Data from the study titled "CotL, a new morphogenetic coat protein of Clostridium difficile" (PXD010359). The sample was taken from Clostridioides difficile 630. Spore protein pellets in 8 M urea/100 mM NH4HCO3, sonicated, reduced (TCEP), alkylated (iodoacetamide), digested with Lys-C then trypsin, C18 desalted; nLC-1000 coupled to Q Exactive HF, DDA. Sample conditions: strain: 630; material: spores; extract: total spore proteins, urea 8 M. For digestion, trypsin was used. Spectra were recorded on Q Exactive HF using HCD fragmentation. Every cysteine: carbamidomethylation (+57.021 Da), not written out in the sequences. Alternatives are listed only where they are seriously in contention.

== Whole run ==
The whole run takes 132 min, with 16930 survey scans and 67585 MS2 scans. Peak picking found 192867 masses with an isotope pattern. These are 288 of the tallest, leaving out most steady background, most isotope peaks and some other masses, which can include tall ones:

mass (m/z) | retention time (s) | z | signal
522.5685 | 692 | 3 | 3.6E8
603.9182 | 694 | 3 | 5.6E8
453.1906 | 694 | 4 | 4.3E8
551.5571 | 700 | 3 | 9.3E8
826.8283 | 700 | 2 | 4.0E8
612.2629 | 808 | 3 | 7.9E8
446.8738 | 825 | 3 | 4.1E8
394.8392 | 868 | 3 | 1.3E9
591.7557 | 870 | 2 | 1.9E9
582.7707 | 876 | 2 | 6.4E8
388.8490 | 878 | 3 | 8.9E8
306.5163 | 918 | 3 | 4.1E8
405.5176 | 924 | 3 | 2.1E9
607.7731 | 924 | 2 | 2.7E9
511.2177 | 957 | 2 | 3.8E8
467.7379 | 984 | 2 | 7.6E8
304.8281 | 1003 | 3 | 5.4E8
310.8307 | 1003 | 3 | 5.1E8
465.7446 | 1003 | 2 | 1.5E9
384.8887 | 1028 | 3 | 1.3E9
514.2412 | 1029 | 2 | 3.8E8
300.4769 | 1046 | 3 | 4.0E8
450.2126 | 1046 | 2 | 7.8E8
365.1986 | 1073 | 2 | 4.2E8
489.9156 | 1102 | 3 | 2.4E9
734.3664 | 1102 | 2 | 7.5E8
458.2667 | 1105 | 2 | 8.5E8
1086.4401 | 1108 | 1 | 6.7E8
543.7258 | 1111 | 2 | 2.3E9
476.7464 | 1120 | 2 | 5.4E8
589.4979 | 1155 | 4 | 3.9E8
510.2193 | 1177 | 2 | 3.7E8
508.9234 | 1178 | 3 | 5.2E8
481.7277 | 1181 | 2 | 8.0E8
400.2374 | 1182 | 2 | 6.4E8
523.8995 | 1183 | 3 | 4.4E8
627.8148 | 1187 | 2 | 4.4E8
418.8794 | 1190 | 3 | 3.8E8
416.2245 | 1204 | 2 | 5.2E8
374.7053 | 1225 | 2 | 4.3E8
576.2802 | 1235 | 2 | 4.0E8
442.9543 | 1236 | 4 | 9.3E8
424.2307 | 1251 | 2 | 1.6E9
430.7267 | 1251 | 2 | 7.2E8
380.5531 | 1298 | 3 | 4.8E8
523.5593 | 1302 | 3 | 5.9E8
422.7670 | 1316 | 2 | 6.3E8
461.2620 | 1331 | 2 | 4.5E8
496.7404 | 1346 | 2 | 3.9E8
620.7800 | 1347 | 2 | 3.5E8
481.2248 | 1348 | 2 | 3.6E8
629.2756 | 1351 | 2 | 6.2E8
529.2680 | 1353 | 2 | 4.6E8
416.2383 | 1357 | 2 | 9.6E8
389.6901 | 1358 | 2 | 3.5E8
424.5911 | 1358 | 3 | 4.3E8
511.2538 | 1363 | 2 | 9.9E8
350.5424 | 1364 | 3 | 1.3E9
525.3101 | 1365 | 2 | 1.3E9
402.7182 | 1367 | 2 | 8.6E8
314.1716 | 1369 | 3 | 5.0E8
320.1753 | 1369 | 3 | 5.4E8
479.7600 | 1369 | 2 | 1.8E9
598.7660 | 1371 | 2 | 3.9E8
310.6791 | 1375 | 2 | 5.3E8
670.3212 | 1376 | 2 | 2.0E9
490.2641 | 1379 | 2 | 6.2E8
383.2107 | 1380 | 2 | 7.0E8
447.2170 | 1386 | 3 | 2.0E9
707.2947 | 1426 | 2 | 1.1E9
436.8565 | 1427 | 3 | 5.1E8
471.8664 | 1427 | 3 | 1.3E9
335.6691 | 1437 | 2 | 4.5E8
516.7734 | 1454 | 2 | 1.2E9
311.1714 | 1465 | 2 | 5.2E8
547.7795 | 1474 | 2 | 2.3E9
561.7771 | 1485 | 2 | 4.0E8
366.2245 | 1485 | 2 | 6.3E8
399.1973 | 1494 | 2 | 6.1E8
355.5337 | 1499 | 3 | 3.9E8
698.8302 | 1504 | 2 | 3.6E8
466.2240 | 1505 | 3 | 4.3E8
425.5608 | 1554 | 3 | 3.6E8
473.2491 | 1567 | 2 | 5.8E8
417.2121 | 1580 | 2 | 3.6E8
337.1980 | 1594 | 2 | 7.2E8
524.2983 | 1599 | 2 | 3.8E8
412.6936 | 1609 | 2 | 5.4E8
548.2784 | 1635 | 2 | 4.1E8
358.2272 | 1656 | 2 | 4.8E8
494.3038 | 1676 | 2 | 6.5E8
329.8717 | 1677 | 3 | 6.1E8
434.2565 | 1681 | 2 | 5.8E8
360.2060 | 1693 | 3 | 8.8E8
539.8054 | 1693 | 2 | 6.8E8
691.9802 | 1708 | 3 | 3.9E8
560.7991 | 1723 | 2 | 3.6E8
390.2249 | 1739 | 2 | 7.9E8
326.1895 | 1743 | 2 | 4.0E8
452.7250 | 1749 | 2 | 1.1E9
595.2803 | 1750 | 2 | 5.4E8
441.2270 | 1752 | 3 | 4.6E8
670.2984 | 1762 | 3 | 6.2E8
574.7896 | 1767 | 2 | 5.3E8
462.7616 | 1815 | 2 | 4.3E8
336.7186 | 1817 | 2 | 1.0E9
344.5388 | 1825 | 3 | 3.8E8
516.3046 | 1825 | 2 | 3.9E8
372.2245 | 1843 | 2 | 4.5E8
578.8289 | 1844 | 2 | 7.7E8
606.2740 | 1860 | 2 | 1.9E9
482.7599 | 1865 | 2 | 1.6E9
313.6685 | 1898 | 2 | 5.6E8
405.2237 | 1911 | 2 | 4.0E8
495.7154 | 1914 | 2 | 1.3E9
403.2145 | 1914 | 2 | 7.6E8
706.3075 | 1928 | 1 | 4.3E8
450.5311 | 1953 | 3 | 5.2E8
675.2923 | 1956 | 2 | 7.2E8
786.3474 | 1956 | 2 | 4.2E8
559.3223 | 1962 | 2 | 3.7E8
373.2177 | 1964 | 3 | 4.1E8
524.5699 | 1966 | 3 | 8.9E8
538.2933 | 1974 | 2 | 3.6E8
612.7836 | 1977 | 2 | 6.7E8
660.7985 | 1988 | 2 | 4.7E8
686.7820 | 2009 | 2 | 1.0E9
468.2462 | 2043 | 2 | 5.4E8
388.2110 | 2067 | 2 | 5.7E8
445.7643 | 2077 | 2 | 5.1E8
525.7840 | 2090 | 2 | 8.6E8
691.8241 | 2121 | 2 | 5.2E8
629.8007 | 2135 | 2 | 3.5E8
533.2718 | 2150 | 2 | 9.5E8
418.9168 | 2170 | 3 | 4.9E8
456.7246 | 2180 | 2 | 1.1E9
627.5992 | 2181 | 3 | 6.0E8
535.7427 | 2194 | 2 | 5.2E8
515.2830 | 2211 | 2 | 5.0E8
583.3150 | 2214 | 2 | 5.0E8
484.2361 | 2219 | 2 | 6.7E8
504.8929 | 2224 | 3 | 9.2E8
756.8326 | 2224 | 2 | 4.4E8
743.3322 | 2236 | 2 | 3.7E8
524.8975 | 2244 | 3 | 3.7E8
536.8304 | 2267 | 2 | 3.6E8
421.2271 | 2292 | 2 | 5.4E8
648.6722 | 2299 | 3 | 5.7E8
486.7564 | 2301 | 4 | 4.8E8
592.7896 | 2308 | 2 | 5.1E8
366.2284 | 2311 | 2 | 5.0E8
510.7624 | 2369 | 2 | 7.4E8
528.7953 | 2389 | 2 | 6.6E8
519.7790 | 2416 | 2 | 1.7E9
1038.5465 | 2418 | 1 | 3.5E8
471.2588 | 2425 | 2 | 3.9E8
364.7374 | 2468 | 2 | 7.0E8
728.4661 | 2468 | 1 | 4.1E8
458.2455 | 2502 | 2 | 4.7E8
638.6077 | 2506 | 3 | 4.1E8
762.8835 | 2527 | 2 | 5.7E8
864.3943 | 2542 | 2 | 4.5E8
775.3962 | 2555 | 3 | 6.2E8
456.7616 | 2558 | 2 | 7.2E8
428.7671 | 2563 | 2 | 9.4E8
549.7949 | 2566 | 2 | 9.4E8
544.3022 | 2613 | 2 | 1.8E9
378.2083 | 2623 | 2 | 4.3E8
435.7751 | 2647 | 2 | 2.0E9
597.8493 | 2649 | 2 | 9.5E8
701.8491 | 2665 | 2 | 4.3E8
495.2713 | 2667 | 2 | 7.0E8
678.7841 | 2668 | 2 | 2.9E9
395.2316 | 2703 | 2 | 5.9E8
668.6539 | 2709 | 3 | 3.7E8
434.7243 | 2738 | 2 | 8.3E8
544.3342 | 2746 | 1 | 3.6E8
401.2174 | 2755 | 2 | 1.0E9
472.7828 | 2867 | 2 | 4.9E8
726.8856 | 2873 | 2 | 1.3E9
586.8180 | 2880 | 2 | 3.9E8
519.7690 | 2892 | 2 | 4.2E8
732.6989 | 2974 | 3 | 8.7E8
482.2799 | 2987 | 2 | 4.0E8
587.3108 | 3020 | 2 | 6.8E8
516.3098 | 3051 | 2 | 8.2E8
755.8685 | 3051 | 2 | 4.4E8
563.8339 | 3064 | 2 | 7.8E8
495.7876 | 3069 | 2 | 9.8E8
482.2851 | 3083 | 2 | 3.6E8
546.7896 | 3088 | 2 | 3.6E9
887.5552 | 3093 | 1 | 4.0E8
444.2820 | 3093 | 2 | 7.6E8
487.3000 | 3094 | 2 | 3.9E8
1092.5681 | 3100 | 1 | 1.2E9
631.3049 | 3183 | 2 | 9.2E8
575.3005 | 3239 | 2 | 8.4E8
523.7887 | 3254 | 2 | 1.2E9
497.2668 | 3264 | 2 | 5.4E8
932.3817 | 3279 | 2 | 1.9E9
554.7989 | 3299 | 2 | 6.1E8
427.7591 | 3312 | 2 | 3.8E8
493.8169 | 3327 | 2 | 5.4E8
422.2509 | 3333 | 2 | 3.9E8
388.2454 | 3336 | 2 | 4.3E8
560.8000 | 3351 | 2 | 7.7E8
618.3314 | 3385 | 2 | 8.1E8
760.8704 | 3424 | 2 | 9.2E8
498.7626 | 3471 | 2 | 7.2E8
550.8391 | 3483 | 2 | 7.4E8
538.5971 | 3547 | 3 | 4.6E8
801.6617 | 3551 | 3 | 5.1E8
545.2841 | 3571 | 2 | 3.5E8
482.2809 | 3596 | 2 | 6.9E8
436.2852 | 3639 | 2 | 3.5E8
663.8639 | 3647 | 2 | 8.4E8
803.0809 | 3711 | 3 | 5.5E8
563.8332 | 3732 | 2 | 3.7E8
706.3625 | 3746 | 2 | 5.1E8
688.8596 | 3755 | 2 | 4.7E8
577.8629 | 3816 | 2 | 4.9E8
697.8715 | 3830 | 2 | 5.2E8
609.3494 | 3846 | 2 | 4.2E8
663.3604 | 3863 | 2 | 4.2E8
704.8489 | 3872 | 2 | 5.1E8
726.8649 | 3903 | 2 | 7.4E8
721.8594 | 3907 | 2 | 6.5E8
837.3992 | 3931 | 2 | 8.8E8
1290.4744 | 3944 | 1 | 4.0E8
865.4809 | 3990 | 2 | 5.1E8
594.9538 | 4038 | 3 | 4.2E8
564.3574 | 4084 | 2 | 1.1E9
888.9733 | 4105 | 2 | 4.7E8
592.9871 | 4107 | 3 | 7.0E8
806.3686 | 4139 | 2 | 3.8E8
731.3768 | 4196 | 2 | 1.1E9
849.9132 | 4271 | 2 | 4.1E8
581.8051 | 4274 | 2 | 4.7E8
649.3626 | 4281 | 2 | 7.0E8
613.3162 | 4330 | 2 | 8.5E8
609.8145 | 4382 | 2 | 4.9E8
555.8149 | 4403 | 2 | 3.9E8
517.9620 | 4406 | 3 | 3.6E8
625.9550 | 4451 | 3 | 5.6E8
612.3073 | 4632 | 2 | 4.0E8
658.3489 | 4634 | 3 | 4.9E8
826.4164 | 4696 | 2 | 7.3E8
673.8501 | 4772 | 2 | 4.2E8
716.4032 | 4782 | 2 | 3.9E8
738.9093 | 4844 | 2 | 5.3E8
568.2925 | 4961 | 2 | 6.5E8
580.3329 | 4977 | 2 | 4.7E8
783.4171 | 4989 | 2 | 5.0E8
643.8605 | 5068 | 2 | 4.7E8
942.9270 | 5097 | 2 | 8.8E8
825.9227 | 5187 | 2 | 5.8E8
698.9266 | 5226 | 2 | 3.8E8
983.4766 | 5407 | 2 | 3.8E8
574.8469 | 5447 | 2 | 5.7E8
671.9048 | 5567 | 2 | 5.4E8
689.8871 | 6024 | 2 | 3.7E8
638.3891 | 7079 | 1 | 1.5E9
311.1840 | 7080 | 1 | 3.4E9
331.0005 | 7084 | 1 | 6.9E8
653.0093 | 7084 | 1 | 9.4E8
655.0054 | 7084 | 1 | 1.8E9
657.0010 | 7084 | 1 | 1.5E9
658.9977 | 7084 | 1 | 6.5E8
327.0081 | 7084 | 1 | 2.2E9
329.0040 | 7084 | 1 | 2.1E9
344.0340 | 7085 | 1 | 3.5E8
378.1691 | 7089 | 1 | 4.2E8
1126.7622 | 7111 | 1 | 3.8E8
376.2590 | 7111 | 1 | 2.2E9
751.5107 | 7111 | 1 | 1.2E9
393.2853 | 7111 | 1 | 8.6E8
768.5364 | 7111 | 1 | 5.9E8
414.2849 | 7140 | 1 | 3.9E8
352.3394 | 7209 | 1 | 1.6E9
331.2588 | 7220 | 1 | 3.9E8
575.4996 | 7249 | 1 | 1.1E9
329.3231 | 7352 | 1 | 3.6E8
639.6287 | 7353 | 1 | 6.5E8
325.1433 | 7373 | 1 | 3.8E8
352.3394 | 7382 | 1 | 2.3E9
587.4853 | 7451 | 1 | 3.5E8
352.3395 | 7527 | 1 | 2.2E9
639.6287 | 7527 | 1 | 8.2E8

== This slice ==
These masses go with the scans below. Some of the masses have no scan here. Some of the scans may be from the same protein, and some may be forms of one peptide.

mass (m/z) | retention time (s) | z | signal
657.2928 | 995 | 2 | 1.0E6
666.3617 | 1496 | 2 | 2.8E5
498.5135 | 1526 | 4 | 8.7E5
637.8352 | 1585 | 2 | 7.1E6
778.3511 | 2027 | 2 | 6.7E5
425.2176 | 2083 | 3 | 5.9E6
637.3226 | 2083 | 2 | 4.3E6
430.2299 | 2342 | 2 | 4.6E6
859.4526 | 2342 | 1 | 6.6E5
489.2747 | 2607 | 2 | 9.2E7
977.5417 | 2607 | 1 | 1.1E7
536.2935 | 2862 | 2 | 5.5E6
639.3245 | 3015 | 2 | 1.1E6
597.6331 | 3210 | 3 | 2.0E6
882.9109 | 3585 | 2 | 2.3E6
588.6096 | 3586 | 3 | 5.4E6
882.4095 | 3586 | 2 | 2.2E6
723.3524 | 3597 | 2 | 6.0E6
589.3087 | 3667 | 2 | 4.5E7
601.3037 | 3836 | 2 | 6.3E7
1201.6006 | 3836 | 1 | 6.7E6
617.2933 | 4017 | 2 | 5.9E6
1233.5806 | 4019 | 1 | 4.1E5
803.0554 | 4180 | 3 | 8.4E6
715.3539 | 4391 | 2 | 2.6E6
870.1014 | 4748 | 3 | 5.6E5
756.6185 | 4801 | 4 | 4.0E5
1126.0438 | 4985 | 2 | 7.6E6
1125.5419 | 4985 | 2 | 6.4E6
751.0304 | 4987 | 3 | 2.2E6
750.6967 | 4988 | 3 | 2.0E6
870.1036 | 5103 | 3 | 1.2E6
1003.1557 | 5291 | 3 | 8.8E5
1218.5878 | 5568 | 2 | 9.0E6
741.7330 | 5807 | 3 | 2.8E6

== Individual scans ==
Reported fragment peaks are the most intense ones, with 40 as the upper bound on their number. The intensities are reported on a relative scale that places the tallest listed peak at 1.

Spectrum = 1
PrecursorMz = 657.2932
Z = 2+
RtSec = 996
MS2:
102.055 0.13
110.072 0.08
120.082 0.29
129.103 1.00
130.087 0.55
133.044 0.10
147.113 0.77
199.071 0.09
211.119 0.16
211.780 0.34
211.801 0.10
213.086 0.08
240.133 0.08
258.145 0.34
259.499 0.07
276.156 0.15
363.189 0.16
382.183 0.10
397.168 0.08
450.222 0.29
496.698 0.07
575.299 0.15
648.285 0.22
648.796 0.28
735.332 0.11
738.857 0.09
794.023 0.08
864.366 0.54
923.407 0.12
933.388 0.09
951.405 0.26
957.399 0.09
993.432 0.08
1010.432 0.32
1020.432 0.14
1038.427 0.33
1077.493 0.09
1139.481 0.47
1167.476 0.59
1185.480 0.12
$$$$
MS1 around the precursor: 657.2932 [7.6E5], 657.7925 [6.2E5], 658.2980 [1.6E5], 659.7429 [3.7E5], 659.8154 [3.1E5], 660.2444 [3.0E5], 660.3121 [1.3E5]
Putative peptide: no confident match

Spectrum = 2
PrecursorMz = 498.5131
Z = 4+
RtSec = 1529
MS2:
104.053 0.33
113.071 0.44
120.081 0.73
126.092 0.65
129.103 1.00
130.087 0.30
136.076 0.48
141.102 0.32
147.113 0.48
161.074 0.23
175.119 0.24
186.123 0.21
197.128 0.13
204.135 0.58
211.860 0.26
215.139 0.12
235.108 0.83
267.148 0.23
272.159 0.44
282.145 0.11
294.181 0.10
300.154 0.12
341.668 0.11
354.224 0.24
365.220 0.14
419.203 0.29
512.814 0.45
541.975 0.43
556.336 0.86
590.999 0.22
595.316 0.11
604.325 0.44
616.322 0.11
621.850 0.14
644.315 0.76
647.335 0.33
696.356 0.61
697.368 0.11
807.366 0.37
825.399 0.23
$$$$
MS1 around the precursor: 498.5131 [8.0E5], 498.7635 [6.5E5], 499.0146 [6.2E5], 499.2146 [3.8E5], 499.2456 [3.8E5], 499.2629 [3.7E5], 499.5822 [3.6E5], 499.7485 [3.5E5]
Putative peptide: no peptide assigned

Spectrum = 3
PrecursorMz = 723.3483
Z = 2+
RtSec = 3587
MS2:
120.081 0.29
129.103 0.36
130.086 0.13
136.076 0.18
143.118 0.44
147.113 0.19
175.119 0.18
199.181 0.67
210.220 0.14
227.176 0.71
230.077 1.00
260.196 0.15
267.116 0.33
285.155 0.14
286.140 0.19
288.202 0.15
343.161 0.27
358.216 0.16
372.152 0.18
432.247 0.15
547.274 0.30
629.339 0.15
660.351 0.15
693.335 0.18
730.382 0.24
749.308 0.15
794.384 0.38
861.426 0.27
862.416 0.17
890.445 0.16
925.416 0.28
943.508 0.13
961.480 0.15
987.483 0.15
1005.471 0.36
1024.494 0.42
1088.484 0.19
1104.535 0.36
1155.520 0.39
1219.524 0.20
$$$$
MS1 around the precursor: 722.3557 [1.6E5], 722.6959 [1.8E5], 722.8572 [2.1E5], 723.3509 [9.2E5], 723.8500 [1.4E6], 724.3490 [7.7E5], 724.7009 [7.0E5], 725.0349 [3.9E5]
Putative peptide: IIMYMTGM[Oxidation]SNIR
Confidence in the match: very strong
Protein: Asparagine--tRNA ligase (asnC, Q185B5)
Peak annotations: 227.176 is b2, 199.181 is a2, 1024.494 is y9-CH4SO, 1155.520 is y10-CH4SO, 794.384 is y7, 925.416 is y8, 861.426 is y8-CH4SO, 730.382 is y7-CH4SO, 1219.524 is y10, 1088.484 is y9, 136.076 is immonium Y, 175.119 is y1, 693.335 is y6, 358.216 is b3, 629.339 is y6-CH4SO, 288.202 is y2

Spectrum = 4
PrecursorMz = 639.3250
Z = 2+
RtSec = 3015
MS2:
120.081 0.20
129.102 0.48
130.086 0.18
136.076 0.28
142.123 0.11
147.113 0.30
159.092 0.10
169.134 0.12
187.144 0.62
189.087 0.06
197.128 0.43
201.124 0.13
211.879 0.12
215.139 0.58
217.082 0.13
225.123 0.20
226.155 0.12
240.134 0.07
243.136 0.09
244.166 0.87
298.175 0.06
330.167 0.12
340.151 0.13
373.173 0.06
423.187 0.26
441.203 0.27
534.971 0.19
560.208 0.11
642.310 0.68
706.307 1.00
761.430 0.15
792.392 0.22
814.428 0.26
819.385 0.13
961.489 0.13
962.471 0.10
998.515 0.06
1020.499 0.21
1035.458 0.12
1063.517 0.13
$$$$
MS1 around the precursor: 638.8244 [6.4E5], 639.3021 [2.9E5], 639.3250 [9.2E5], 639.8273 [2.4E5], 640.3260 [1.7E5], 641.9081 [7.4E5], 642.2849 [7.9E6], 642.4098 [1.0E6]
Putative peptide: ITTM[Oxidation]DLNDIPK as its M+1 isotope
Confidence in the match: moderate
Protein: Asparagine--tRNA ligase (asnC, Q185B5), if the peptide is right
Peak annotations: 244.166 is y2, 187.144 is a2, 215.139 is b2, 129.102 is y1-H2O, 197.128 is b2-H2O, 147.113 is y1, 814.428 is y7, 130.086 is y1-NH3, 226.155 is y2-H2O, 298.175 is b3-H2O, 998.515 is y9-CH4SO

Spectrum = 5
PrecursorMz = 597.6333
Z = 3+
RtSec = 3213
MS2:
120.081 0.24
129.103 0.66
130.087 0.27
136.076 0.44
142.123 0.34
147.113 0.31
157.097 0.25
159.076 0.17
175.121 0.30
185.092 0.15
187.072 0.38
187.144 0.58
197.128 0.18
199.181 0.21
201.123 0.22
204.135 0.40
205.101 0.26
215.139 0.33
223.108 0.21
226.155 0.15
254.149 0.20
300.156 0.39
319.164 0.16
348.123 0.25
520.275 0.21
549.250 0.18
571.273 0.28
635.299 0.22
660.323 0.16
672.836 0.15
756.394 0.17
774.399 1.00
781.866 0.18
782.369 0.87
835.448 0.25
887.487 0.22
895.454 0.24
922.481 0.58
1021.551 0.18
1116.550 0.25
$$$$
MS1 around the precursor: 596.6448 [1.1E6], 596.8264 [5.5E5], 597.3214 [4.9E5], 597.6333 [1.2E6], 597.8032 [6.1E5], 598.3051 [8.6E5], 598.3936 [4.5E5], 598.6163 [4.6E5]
Putative peptide: ITTMDLNDIPKTEDGK
Confidence in the match: very strong
Protein: Asparagine--tRNA ligase (asnC, Q185B5)
Peak annotations: 774.399 is y7, 129.103 is y1-H2O, 187.144 is a2, 204.135 is y2, 215.139 is b2, 147.113 is y1, 571.273 is int. PKTED, 130.087 is y1-NH3, 1116.550 is y10, 348.123 is int. TMD, 887.487 is y8, 197.128 is b2-H2O, 549.250 is y5, 756.394 is y7-H2O, 660.323 is y6-NH3, 319.164 is y3, 672.836 is y12²⁺

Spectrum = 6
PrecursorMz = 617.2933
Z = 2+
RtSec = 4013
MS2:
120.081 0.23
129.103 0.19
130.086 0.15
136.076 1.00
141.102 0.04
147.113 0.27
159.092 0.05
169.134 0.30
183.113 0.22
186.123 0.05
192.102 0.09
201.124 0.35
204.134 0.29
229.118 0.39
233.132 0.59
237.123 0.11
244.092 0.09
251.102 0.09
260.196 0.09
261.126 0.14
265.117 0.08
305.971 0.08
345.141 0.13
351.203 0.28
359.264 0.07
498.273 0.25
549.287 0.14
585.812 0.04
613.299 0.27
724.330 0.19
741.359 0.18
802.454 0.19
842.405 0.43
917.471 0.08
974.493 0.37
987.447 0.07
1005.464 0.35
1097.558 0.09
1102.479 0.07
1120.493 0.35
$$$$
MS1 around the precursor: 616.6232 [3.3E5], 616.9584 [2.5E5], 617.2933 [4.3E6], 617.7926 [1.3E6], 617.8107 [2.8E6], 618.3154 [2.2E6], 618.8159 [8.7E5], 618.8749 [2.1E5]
Putative peptide: IDYTQDFFGK
Confidence in the match: very strong
Protein: Asparagine--tRNA ligase (asnC, Q185B5)
Peak annotations: 136.076 is immonium Y, 842.405 is y7, 229.118 is b2, 1005.464 is y8, 1120.493 is y9, 201.124 is a2, 204.134 is y2, 351.203 is y3, 147.113 is y1, 613.299 is y5, 498.273 is y4, 120.081 is immonium F, 724.330 is y6-NH3, 129.103 is y1-H2O, 741.359 is y6, 130.086 is y1-NH3, 345.141 is int. TQD, 237.123 is int. YT-CO, 244.092 is int. QD, 265.117 is int. YT, 1102.479 is y9-H2O, 186.123 is y2-H2O

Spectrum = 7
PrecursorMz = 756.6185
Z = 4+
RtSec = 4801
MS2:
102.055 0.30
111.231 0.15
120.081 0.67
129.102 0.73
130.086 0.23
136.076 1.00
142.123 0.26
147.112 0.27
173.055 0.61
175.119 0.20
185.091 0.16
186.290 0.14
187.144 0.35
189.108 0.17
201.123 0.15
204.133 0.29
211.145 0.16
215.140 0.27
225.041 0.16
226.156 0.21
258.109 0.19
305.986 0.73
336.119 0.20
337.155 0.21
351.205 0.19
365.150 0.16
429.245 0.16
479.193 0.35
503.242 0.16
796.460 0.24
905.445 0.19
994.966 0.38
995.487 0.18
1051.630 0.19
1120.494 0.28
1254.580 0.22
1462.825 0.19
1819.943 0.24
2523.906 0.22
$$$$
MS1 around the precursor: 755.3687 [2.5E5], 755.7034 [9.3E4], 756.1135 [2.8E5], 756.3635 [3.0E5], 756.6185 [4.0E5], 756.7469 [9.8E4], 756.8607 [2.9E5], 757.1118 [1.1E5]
Putative peptide: ITTM[Oxidation]DLNDIPKTEDGKIDYTQDFFGK as its M+2 isotope
Confidence in the match: strong
Protein: Asparagine--tRNA ligase (asnC, Q185B5)
Peak annotations: 136.076 is immonium Y, 129.102 is y1-H2O, 120.081 is immonium F, 994.966 is y17²⁺, 187.144 is a2, 102.055 is immonium E, 204.133 is y2, 1120.494 is y9, 215.140 is b2, 147.112 is y1, 130.086 is y1-NH3, 351.205 is y3, 503.242 is y8²⁺

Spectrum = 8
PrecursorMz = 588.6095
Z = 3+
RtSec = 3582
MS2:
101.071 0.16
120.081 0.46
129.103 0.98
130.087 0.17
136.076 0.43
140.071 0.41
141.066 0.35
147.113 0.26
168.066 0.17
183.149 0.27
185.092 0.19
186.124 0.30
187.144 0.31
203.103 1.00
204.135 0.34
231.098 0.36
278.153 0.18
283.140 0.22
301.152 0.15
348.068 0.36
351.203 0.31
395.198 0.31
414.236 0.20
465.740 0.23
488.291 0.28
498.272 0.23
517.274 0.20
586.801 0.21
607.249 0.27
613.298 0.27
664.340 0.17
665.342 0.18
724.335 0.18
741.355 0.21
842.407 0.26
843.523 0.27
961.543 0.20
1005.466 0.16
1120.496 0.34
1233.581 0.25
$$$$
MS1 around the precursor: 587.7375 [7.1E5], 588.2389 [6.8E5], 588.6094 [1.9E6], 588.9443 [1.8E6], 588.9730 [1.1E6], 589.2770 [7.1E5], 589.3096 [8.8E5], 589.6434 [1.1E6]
Against scan 6, this peptide measures about 530.23 Da heavier. The peaks in common include that scan's y2, y3, y4, y5, y6, y7, y8 and y9.
Putative peptide: TEDGKIDYTQDFFGK
Confidence in the match: very strong
Protein: Asparagine--tRNA ligase (asnC, Q185B5)
Peak annotations: 203.103 is a2, 129.103 is y1-H2O, 120.081 is immonium F, 136.076 is immonium Y, 231.098 is b2, 204.135 is y2, 1120.496 is y9, 351.203 is y3, 186.124 is y2-H2O, 613.298 is y5, 147.113 is y1, 842.407 is y7, 1233.581 is y10, 498.272 is y4, 741.355 is y6, 414.236 is int. DGKI, 724.335 is y6-NH3, 130.087 is y1-NH3, 1005.466 is y8, 101.071 is immonium Q, 301.152 is int. DGK

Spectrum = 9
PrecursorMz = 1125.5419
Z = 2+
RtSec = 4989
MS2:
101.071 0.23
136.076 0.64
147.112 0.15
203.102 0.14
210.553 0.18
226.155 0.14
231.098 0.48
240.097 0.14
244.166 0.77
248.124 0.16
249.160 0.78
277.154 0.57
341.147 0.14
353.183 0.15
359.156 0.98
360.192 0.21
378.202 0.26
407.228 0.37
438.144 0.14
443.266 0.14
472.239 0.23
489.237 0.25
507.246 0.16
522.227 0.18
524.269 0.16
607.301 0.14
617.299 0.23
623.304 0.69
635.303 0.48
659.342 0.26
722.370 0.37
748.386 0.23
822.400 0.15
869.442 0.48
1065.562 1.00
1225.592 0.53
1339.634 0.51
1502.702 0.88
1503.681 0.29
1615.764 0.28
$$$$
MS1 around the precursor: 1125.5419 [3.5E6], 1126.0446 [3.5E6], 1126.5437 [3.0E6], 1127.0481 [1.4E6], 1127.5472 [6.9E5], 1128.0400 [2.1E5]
Putative peptide: YITEQIYNCPVFVTDYPK
Confidence in the match: very strong
Protein: Asparagine--tRNA ligase (asnC, Q185B5)
Peak annotations: 1065.562 is y9, 359.156 is int. TEQ, 1502.702 is y12, 249.160 is a2, 244.166 is y2, 623.304 is y5, 136.076 is immonium Y, 277.154 is b2, 1225.592 is y10, 1339.634 is y11, 231.098 is int. TE, 635.303 is b5, 869.442 is y7, 722.370 is y6, 407.228 is y3, 659.342 is int. PVFVTD, 378.202 is b3, 489.237 is b4-H2O, 101.071 is immonium Q, 748.386 is b6, 472.239 is int. ITEQ, 360.192 is b3-H2O, 507.246 is b4, 147.112 is y1, 226.155 is y2-H2O, 341.147 is int. TEQ-H2O, 438.144 is int. YNC, 443.266 is int. PVFV, 203.102 is int. TE-CO

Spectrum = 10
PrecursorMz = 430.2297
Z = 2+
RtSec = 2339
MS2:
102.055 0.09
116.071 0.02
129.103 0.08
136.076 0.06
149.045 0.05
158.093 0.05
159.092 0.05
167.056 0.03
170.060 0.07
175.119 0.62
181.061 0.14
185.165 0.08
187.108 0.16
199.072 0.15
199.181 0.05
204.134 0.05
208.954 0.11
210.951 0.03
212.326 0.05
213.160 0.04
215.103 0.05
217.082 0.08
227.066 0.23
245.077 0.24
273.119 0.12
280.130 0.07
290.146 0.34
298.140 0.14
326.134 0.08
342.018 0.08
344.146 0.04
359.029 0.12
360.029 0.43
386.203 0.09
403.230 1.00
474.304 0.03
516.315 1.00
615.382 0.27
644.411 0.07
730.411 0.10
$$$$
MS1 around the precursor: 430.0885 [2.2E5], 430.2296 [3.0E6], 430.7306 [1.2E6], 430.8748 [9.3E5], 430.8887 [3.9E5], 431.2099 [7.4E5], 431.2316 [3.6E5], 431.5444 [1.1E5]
Putative peptide: EDVLLDR
Confidence in the match: very strong
Protein: Asparagine--tRNA ligase (asnC, Q185B5)
Peak annotations: 516.315 is y4, 403.230 is y3, 175.119 is y1, 290.146 is y2, 615.382 is y5, 245.077 is b2, 227.066 is b2-H2O, 187.108 is int. DV-CO, 273.119 is y2-NH3, 730.411 is y6, 386.203 is y3-NH3, 102.055 is a1, 185.165 is int. VL-CO, 217.082 is a2, 326.134 is b3-H2O, 158.093 is y1-NH3, 215.103 is int. DV, 213.160 is int. VL, 344.146 is b3

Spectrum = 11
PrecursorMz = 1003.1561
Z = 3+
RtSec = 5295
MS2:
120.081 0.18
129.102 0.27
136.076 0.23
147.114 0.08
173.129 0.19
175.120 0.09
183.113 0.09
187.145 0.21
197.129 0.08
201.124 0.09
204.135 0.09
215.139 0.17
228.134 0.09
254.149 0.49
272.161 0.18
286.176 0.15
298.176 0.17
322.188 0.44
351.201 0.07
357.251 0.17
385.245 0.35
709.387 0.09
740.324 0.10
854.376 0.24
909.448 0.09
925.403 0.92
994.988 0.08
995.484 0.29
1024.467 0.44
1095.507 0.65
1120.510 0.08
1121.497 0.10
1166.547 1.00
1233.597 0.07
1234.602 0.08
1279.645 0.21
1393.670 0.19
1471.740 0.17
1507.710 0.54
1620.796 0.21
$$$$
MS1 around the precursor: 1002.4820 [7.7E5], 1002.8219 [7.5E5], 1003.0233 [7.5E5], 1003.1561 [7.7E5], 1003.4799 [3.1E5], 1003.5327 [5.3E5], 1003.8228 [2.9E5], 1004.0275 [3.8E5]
Putative peptide: ITTMDLNDIPKTEDGKIDYTQDFFGK as its M+2 isotope
Confidence in the match: strong
Could also be: ITTMDLN[Deamidated]DIPKTEDGKIDYTQDFFGK as its M+1 isotope [very weak]
A deamidated peptide is hard to tell from a heavier isotope of the unmodified one.
Protein: Asparagine--tRNA ligase (asnC, Q185B5)
Peak annotations (best match): 995.484 is y17²⁺ isotope, 129.102 is y1-H2O, 136.076 is immonium Y, 187.145 is a2, 120.081 is immonium F, 298.176 is b3-H2O, 215.139 is b2, 204.135 is y2, 994.988 is y17²⁺, 1120.510 is y9, 147.114 is y1, 1234.602 is y10 isotope, 197.129 is b2-H2O, 351.201 is y3, 1233.597 is y10

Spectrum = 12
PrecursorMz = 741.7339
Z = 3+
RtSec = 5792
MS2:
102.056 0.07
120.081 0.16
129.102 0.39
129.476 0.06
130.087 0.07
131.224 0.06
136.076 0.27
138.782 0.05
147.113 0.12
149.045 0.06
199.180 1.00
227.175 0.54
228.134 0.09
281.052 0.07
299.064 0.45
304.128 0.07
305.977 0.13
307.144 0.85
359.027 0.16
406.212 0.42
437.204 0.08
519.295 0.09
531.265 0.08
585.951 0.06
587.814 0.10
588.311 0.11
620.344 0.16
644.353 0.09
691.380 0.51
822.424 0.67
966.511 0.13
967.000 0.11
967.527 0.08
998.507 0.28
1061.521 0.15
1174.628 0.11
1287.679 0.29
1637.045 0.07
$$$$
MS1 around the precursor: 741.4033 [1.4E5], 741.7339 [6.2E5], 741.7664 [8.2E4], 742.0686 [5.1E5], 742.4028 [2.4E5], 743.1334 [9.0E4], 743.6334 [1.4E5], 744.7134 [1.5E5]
Putative peptide: none found

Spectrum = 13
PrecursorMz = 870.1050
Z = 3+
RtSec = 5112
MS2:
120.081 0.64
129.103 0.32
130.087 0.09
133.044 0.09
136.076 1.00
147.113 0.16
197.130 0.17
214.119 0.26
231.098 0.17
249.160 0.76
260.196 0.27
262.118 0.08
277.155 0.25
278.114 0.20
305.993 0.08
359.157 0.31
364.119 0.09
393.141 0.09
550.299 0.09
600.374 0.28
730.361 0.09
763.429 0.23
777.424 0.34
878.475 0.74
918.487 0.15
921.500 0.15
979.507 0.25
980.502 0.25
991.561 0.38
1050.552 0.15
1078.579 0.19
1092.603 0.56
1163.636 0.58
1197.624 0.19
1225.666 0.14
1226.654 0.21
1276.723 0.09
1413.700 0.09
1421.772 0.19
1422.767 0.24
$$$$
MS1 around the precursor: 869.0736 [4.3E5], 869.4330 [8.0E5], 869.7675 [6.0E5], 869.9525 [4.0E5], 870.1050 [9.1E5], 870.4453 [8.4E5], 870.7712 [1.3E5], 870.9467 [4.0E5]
Putative peptide: YITEQIYNCPVFVTDYPKDIK as its M+2 isotope
Confidence in the match: very strong
Protein: Asparagine--tRNA ligase (asnC, Q185B5)
Peak annotations: 136.076 is immonium Y, 249.160 is a2, 878.475 is y7, 120.081 is immonium F, 129.103 is y1-H2O, 359.157 is int. TEQ, 600.374 is y5, 260.196 is y2, 980.502 is y8 isotope, 277.155 is b2, 979.507 is y8, 1422.767 is y12 isotope, 763.429 is y6, 278.114 is int. YN, 1421.772 is y12, 1078.579 is y9, 231.098 is int. TE, 197.130 is int. PV, 147.113 is y1, 1225.666 is y10, 130.087 is y1-NH3, 133.044 is immonium C(cam)

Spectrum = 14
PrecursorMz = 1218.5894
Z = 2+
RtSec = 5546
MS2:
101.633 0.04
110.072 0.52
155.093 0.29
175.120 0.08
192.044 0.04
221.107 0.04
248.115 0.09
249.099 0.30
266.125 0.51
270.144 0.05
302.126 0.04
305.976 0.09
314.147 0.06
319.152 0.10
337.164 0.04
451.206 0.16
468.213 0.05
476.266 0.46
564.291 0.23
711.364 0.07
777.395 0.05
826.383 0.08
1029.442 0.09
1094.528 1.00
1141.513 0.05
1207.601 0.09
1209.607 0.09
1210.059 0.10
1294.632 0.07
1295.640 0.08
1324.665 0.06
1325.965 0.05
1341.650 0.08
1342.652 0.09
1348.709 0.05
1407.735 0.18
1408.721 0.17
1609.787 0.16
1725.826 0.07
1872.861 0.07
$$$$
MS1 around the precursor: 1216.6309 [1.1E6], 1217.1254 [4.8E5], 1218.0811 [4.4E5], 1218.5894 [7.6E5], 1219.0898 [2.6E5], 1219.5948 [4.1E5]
Putative peptide: no confident match

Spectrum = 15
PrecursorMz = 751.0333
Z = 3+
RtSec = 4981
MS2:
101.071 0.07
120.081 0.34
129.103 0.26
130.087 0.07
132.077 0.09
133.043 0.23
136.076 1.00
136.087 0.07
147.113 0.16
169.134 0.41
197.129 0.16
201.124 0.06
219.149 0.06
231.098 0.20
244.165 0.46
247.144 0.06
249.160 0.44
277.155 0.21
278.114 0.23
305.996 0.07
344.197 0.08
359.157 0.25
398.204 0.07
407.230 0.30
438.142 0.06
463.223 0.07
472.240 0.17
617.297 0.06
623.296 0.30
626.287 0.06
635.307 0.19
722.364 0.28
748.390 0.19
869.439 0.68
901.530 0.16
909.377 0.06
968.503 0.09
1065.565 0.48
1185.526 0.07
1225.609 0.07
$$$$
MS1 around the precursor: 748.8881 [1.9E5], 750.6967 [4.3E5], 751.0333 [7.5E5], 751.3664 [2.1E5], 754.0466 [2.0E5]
Putative peptide: YITEQIYNCPVFVTDYPK as its M+1 isotope
Confidence in the match: very strong
Protein: Asparagine--tRNA ligase (asnC, Q185B5)
Peak annotations: 136.076 is immonium Y, 869.439 is y7, 1065.565 is y9, 244.165 is y2, 249.160 is a2, 169.134 is int. PV-CO, 120.081 is immonium F, 623.296 is y5, 407.230 is y3, 722.364 is y6, 129.103 is y1-H2O, 359.157 is int. TEQ, 278.114 is int. YN, 133.043 is immonium C(cam), 277.155 is b2, 231.098 is int. TE, 748.390 is b6, 635.307 is b5, 472.240 is int. ITEQ, 197.129 is int. PV, 147.113 is y1, 968.503 is y8, 344.197 is int. PVF, 463.223 is int. FVTD, 101.071 is immonium Q, 130.087 is y1-NH3, 1225.609 is y10, 1185.526 is b9, 438.142 is int. YNC, 219.149 is int. VF-CO, 201.124 is int. VT, 617.297 is b5-H2O, 247.144 is int. VF

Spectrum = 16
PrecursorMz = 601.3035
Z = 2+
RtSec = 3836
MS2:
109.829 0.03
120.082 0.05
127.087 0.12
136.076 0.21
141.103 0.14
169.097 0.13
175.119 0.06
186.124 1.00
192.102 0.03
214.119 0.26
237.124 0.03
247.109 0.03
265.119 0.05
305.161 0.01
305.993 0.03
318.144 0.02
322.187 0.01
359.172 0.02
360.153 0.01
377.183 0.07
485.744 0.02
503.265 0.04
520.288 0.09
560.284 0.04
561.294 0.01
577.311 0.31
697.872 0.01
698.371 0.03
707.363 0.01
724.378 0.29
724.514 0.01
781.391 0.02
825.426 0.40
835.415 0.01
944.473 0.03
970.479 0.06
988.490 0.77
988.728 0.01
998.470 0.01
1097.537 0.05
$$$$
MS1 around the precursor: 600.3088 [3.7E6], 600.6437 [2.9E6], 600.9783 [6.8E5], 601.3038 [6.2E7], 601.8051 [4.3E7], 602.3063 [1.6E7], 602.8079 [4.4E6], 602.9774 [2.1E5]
Putative peptide: NVYTFGPTFR
Confidence in the match: very strong
Protein: Asparagine--tRNA ligase (asnC, Q185B5)
Peak annotations: 186.124 is a2, 988.490 is y8, 825.426 is y7, 577.311 is y5, 724.378 is y6, 214.119 is b2, 136.076 is immonium Y, 520.288 is y4, 377.183 is b3, 175.119 is y1, 970.479 is y8-H2O, 120.082 is immonium F, 265.119 is int. YT, 560.284 is y5-NH3, 503.265 is y4-NH3, 247.109 is int. YT-H2O, 237.124 is int. YT-CO, 485.744 is y8-H2O²⁺, 359.172 is b3-H2O, 322.187 is y2, 305.161 is y2-NH3, 360.153 is b3-NH3

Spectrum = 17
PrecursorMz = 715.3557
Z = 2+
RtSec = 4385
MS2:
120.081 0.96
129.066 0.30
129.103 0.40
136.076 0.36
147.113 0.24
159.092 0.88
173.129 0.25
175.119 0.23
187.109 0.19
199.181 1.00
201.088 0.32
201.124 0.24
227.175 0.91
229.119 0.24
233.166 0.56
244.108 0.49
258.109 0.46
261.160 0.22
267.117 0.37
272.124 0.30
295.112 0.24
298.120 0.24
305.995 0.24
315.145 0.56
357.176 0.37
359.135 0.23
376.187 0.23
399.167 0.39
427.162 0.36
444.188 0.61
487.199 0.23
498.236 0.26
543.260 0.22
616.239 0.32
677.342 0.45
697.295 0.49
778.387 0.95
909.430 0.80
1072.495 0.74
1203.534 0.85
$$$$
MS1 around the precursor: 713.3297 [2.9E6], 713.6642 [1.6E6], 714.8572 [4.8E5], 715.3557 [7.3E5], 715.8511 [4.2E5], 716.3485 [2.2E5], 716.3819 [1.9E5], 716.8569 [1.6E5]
Relative to scan 3, this peptide measures about 15.99 Da lighter. Shared peaks include scan 3's b2 and y1. Shifted by that mass: scan 3's y6 to 677.342, y7 to 778.387, y8 to 909.430, y9 to 1072.495, y10 to 1203.534.
Putative peptide: IIMYMTGMSNIR
Confidence in the match: very strong
Protein: Asparagine--tRNA ligase (asnC, Q185B5)
Peak annotations: 199.181 is a2, 778.387 is y7, 227.175 is b2, 1203.534 is y10, 909.430 is y8, 1072.495 is y9, 677.342 is y6, 136.076 is immonium Y, 175.119 is y1

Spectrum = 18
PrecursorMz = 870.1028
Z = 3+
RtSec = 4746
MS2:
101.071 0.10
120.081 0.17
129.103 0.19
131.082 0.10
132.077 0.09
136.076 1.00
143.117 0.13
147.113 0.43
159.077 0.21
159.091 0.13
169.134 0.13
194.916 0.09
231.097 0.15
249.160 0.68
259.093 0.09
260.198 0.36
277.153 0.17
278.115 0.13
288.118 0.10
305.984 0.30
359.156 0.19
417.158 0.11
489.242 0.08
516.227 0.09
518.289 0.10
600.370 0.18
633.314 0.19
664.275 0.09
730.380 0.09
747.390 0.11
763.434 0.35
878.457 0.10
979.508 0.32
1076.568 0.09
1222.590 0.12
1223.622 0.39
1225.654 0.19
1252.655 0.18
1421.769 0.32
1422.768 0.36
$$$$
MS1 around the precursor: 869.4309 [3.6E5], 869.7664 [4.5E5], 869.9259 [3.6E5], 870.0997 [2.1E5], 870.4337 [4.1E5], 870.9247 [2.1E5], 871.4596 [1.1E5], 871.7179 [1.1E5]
Putative peptide: YITEQIYNCPVFVTDYPKDIK as its M+2 isotope
Confidence in the match: strong
Protein: Asparagine--tRNA ligase (asnC, Q185B5)
Peak annotations: 136.076 is immonium Y, 249.160 is a2, 147.113 is y1, 1422.768 is y12 isotope, 260.198 is y2, 763.434 is y6, 1421.769 is y12, 979.508 is y8, 1225.654 is y10, 359.156 is int. TEQ, 129.103 is y1-H2O, 600.370 is y5, 120.081 is immonium F, 277.153 is b2, 231.097 is int. TE, 278.115 is int. YN, 878.457 is y7, 101.071 is immonium Q, 730.380 is b6-H2O

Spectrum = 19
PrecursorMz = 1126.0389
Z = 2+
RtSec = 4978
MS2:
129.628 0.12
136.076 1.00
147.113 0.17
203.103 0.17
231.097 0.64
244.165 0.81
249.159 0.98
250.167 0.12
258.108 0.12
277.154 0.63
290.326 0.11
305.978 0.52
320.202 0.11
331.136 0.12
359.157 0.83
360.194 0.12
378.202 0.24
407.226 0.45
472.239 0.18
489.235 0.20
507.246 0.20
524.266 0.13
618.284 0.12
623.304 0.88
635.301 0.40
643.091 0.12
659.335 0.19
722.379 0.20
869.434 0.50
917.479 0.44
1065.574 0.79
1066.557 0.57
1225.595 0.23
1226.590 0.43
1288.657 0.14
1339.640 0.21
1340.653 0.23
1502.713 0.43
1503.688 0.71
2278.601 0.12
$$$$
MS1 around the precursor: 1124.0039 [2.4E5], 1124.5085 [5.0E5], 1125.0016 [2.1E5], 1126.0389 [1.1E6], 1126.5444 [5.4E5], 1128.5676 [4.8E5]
Putative peptide: YITEQIYNCPVFVTDYPK as its M+1 isotope
Confidence in the match: strong
Protein: Asparagine--tRNA ligase (asnC, Q185B5)
Peak annotations: 136.076 is immonium Y, 249.159 is a2, 623.304 is y5, 359.157 is int. TEQ, 244.165 is y2, 1065.574 is y9, 231.097 is int. TE, 277.154 is b2, 869.434 is y7, 407.226 is y3, 1502.713 is y12, 1226.590 is y10 isotope, 635.301 is b5, 378.202 is b3, 1340.653 is y11 isotope, 1225.595 is y10, 1339.640 is y11, 507.246 is b4, 722.379 is y6, 489.235 is b4-H2O, 472.239 is int. ITEQ, 147.113 is y1, 203.103 is int. TE-CO, 258.108 is int. EQ, 360.194 is b3-H2O, 618.284 is b5-NH3

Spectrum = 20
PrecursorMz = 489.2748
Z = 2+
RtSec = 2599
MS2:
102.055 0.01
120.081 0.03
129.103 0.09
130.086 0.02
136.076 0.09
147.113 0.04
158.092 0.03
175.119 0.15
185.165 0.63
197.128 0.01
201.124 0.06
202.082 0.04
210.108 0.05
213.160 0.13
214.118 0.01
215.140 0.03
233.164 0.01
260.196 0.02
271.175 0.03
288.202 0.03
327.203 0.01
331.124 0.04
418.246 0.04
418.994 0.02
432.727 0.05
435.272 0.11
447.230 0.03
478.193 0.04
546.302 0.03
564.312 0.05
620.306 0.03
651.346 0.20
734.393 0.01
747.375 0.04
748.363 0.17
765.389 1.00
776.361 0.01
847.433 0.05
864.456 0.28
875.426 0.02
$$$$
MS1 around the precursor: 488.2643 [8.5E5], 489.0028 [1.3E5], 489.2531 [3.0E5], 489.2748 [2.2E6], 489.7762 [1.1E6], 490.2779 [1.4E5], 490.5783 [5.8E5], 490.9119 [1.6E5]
Putative peptide: IVNSEFIR
Confidence in the match: very strong
Protein: Asparagine--tRNA ligase (asnC, Q185B5)
Peak annotations: 765.389 is y6, 185.165 is a2, 864.456 is y7, 651.346 is y5, 748.363 is y6-NH3, 175.119 is y1, 213.160 is b2, 435.272 is y3, 564.312 is y4, 847.433 is y7-NH3, 747.375 is y6-H2O, 202.082 is int. NS, 331.124 is int. NSE, 478.193 is int. NSEF, 418.246 is y3-NH3, 158.092 is y1-NH3, 120.081 is immonium F, 271.175 is y2-NH3, 288.202 is y2, 546.302 is y4-H2O, 214.118 is int. VN, 102.055 is immonium E, 327.203 is b3

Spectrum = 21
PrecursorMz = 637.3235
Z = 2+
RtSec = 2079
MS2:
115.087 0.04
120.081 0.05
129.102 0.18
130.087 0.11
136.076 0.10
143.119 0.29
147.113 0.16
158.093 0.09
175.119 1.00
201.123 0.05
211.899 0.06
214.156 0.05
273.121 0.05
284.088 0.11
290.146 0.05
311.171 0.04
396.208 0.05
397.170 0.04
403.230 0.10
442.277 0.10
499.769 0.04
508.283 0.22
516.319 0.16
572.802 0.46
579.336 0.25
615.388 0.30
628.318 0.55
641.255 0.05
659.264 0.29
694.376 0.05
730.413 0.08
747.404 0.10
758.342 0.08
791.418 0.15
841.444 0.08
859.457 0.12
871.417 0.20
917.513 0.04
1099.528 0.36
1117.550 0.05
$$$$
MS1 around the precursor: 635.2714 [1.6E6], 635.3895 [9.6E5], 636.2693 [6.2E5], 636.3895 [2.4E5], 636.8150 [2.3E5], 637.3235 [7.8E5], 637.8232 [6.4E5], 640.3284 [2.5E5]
Against scan 10, this peptide measures about 414.19 Da heavier. Shared peaks include scan 10's y1, y2, y3, y4, y5 and y6. Shifted by that mass: that scan's b2 to 659.264 (b5 here).
Putative peptide: EEREDVLLDR
Confidence in the match: very strong
Protein: Asparagine--tRNA ligase (asnC, Q185B5)
Peak annotations: 175.119 is y1, 628.318 is parent-H2O²⁺, 572.802 is y9²⁺, 1099.528 is b9, 615.388 is y5, 659.264 is b5, 508.283 is y8²⁺, 871.417 is b7, 516.319 is y4, 859.457 is y7, 403.230 is y3, 158.093 is y1-NH3, 730.413 is y6, 841.444 is y7-H2O, 641.255 is b5-H2O, 290.146 is y2, 273.121 is y2-NH3, 499.769 is y8-NH3²⁺

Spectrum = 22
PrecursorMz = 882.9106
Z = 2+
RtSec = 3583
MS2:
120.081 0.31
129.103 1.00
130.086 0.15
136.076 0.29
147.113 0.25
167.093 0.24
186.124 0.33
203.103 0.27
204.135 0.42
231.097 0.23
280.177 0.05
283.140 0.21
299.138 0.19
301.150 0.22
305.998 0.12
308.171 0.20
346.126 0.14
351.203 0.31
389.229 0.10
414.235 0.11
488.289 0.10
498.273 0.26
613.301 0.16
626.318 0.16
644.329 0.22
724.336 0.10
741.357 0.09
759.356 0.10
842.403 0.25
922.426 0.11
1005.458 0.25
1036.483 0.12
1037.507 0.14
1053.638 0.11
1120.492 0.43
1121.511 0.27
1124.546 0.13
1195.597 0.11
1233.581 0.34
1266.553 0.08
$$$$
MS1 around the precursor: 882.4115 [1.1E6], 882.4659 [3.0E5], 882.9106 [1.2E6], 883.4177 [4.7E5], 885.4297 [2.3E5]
Putative peptide: TEDGKIDYTQDFFGK as its M+1 isotope
Confidence in the match: very strong
Protein: Asparagine--tRNA ligase (asnC, Q185B5)
Peak annotations: 129.103 is y1-H2O, 1120.492 is y9, 204.135 is y2, 1233.581 is y10, 186.124 is y2-H2O, 120.081 is immonium F, 351.203 is y3, 136.076 is immonium Y, 203.103 is a2, 498.273 is y4, 147.113 is y1, 1005.458 is y8, 842.403 is y7, 231.097 is b2, 301.150 is int. DGK, 644.329 is b6, 613.301 is y5, 626.318 is b6-H2O, 130.086 is y1-NH3, 346.126 is b3, 922.426 is b8, 414.235 is int. DGKI, 759.356 is b7, 724.336 is y6-NH3, 741.357 is y6, 1266.553 is b11

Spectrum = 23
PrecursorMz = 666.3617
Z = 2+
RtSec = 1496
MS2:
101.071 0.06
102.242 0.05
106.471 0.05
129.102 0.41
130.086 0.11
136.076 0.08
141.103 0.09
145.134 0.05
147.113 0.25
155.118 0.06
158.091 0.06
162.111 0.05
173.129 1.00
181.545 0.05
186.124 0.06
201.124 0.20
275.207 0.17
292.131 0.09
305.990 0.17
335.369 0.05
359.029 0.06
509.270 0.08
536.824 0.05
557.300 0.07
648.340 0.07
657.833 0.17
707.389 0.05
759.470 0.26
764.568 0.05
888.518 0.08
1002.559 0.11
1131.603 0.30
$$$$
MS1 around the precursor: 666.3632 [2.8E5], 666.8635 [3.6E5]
Putative peptide: TVENEGINSIKK
Confidence in the match: very strong
Protein: Uncharacterized protein (CD630_07120, Q189Q6)
Peak annotations: 173.129 is a2, 129.102 is y1-H2O, 1131.603 is y10, 759.470 is y7, 147.113 is y1, 201.124 is b2, 275.207 is y2, 130.086 is y1-NH3, 1002.559 is y9, 888.518 is y8, 557.300 is y10-H2O²⁺

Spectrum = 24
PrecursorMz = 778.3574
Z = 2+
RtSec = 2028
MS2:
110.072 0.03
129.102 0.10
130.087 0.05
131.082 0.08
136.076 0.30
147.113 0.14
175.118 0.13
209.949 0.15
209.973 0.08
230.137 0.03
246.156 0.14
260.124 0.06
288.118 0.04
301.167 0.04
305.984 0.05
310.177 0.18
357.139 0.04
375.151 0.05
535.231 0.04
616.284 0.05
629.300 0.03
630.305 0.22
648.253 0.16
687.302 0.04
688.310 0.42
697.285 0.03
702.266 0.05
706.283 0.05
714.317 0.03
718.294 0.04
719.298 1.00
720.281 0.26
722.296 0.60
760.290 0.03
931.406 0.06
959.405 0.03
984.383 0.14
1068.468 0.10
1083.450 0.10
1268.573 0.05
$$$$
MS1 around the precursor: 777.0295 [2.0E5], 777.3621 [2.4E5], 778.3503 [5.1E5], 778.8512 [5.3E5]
Putative peptide: no reliable match

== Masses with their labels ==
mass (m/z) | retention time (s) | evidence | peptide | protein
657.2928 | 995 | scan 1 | unknown | -
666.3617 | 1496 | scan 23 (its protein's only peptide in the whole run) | TVENEGINSIKK | Uncharacterized protein (Q189Q6) (rests on one peptide)
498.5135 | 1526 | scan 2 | unknown | -
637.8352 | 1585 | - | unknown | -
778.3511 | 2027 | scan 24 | unknown | -
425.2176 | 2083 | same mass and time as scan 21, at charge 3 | EEREDVLLDR | asnC
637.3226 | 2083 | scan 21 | EEREDVLLDR | asnC
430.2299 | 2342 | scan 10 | EDVLLDR | asnC
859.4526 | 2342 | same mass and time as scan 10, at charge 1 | EDVLLDR | asnC
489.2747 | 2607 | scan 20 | IVNSEFIR | asnC
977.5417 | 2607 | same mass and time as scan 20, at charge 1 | IVNSEFIR | asnC
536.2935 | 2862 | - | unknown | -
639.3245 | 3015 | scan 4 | ITTM[Oxidation]DLNDIPK as its M+1 isotope (uncertain) | asnC, if the peptide is right
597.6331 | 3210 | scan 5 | ITTMDLNDIPKTEDGK | asnC
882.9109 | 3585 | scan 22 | TEDGKIDYTQDFFGK as its M+1 isotope | asnC
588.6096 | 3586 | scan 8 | TEDGKIDYTQDFFGK | asnC
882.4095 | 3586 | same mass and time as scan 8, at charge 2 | TEDGKIDYTQDFFGK | asnC
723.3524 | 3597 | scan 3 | IIMYMTGM[Oxidation]SNIR | asnC
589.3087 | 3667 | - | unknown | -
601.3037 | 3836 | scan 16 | NVYTFGPTFR | asnC
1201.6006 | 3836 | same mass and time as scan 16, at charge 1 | NVYTFGPTFR | asnC
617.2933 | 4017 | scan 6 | IDYTQDFFGK | asnC
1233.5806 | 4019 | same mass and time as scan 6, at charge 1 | IDYTQDFFGK | asnC
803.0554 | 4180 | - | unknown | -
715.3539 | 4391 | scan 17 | IIMYMTGMSNIR | asnC
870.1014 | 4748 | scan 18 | YITEQIYNCPVFVTDYPKDIK as its M+2 isotope | asnC
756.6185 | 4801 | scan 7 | ITTM[Oxidation]DLNDIPKTEDGKIDYTQDFFGK as its M+2 isotope | asnC
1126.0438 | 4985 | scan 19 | YITEQIYNCPVFVTDYPK as its M+1 isotope | asnC
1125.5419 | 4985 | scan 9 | YITEQIYNCPVFVTDYPK | asnC
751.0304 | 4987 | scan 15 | YITEQIYNCPVFVTDYPK as its M+1 isotope | asnC
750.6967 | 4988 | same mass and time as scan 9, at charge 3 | YITEQIYNCPVFVTDYPK | asnC
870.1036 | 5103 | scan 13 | YITEQIYNCPVFVTDYPKDIK as its M+2 isotope | asnC
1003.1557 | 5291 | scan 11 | ITTMDLNDIPKTEDGKIDYTQDFFGK as its M+2 isotope | asnC
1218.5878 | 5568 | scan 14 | unknown | -
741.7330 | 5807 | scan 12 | unknown | -

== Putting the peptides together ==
- Scans 3, 5, 6, 7, 8, 9, 10, 11, 13, 15, 16, 17, 18, 19, 20, 21 and 22: 11 peptides of Asparagine--tRNA ligase (asnC, Q185B5). These scans cover residues 178-203, 224-233, 302-309, 343-363, 396-405 and 440-451 of its 465 residues. Scan 4 may belong here too.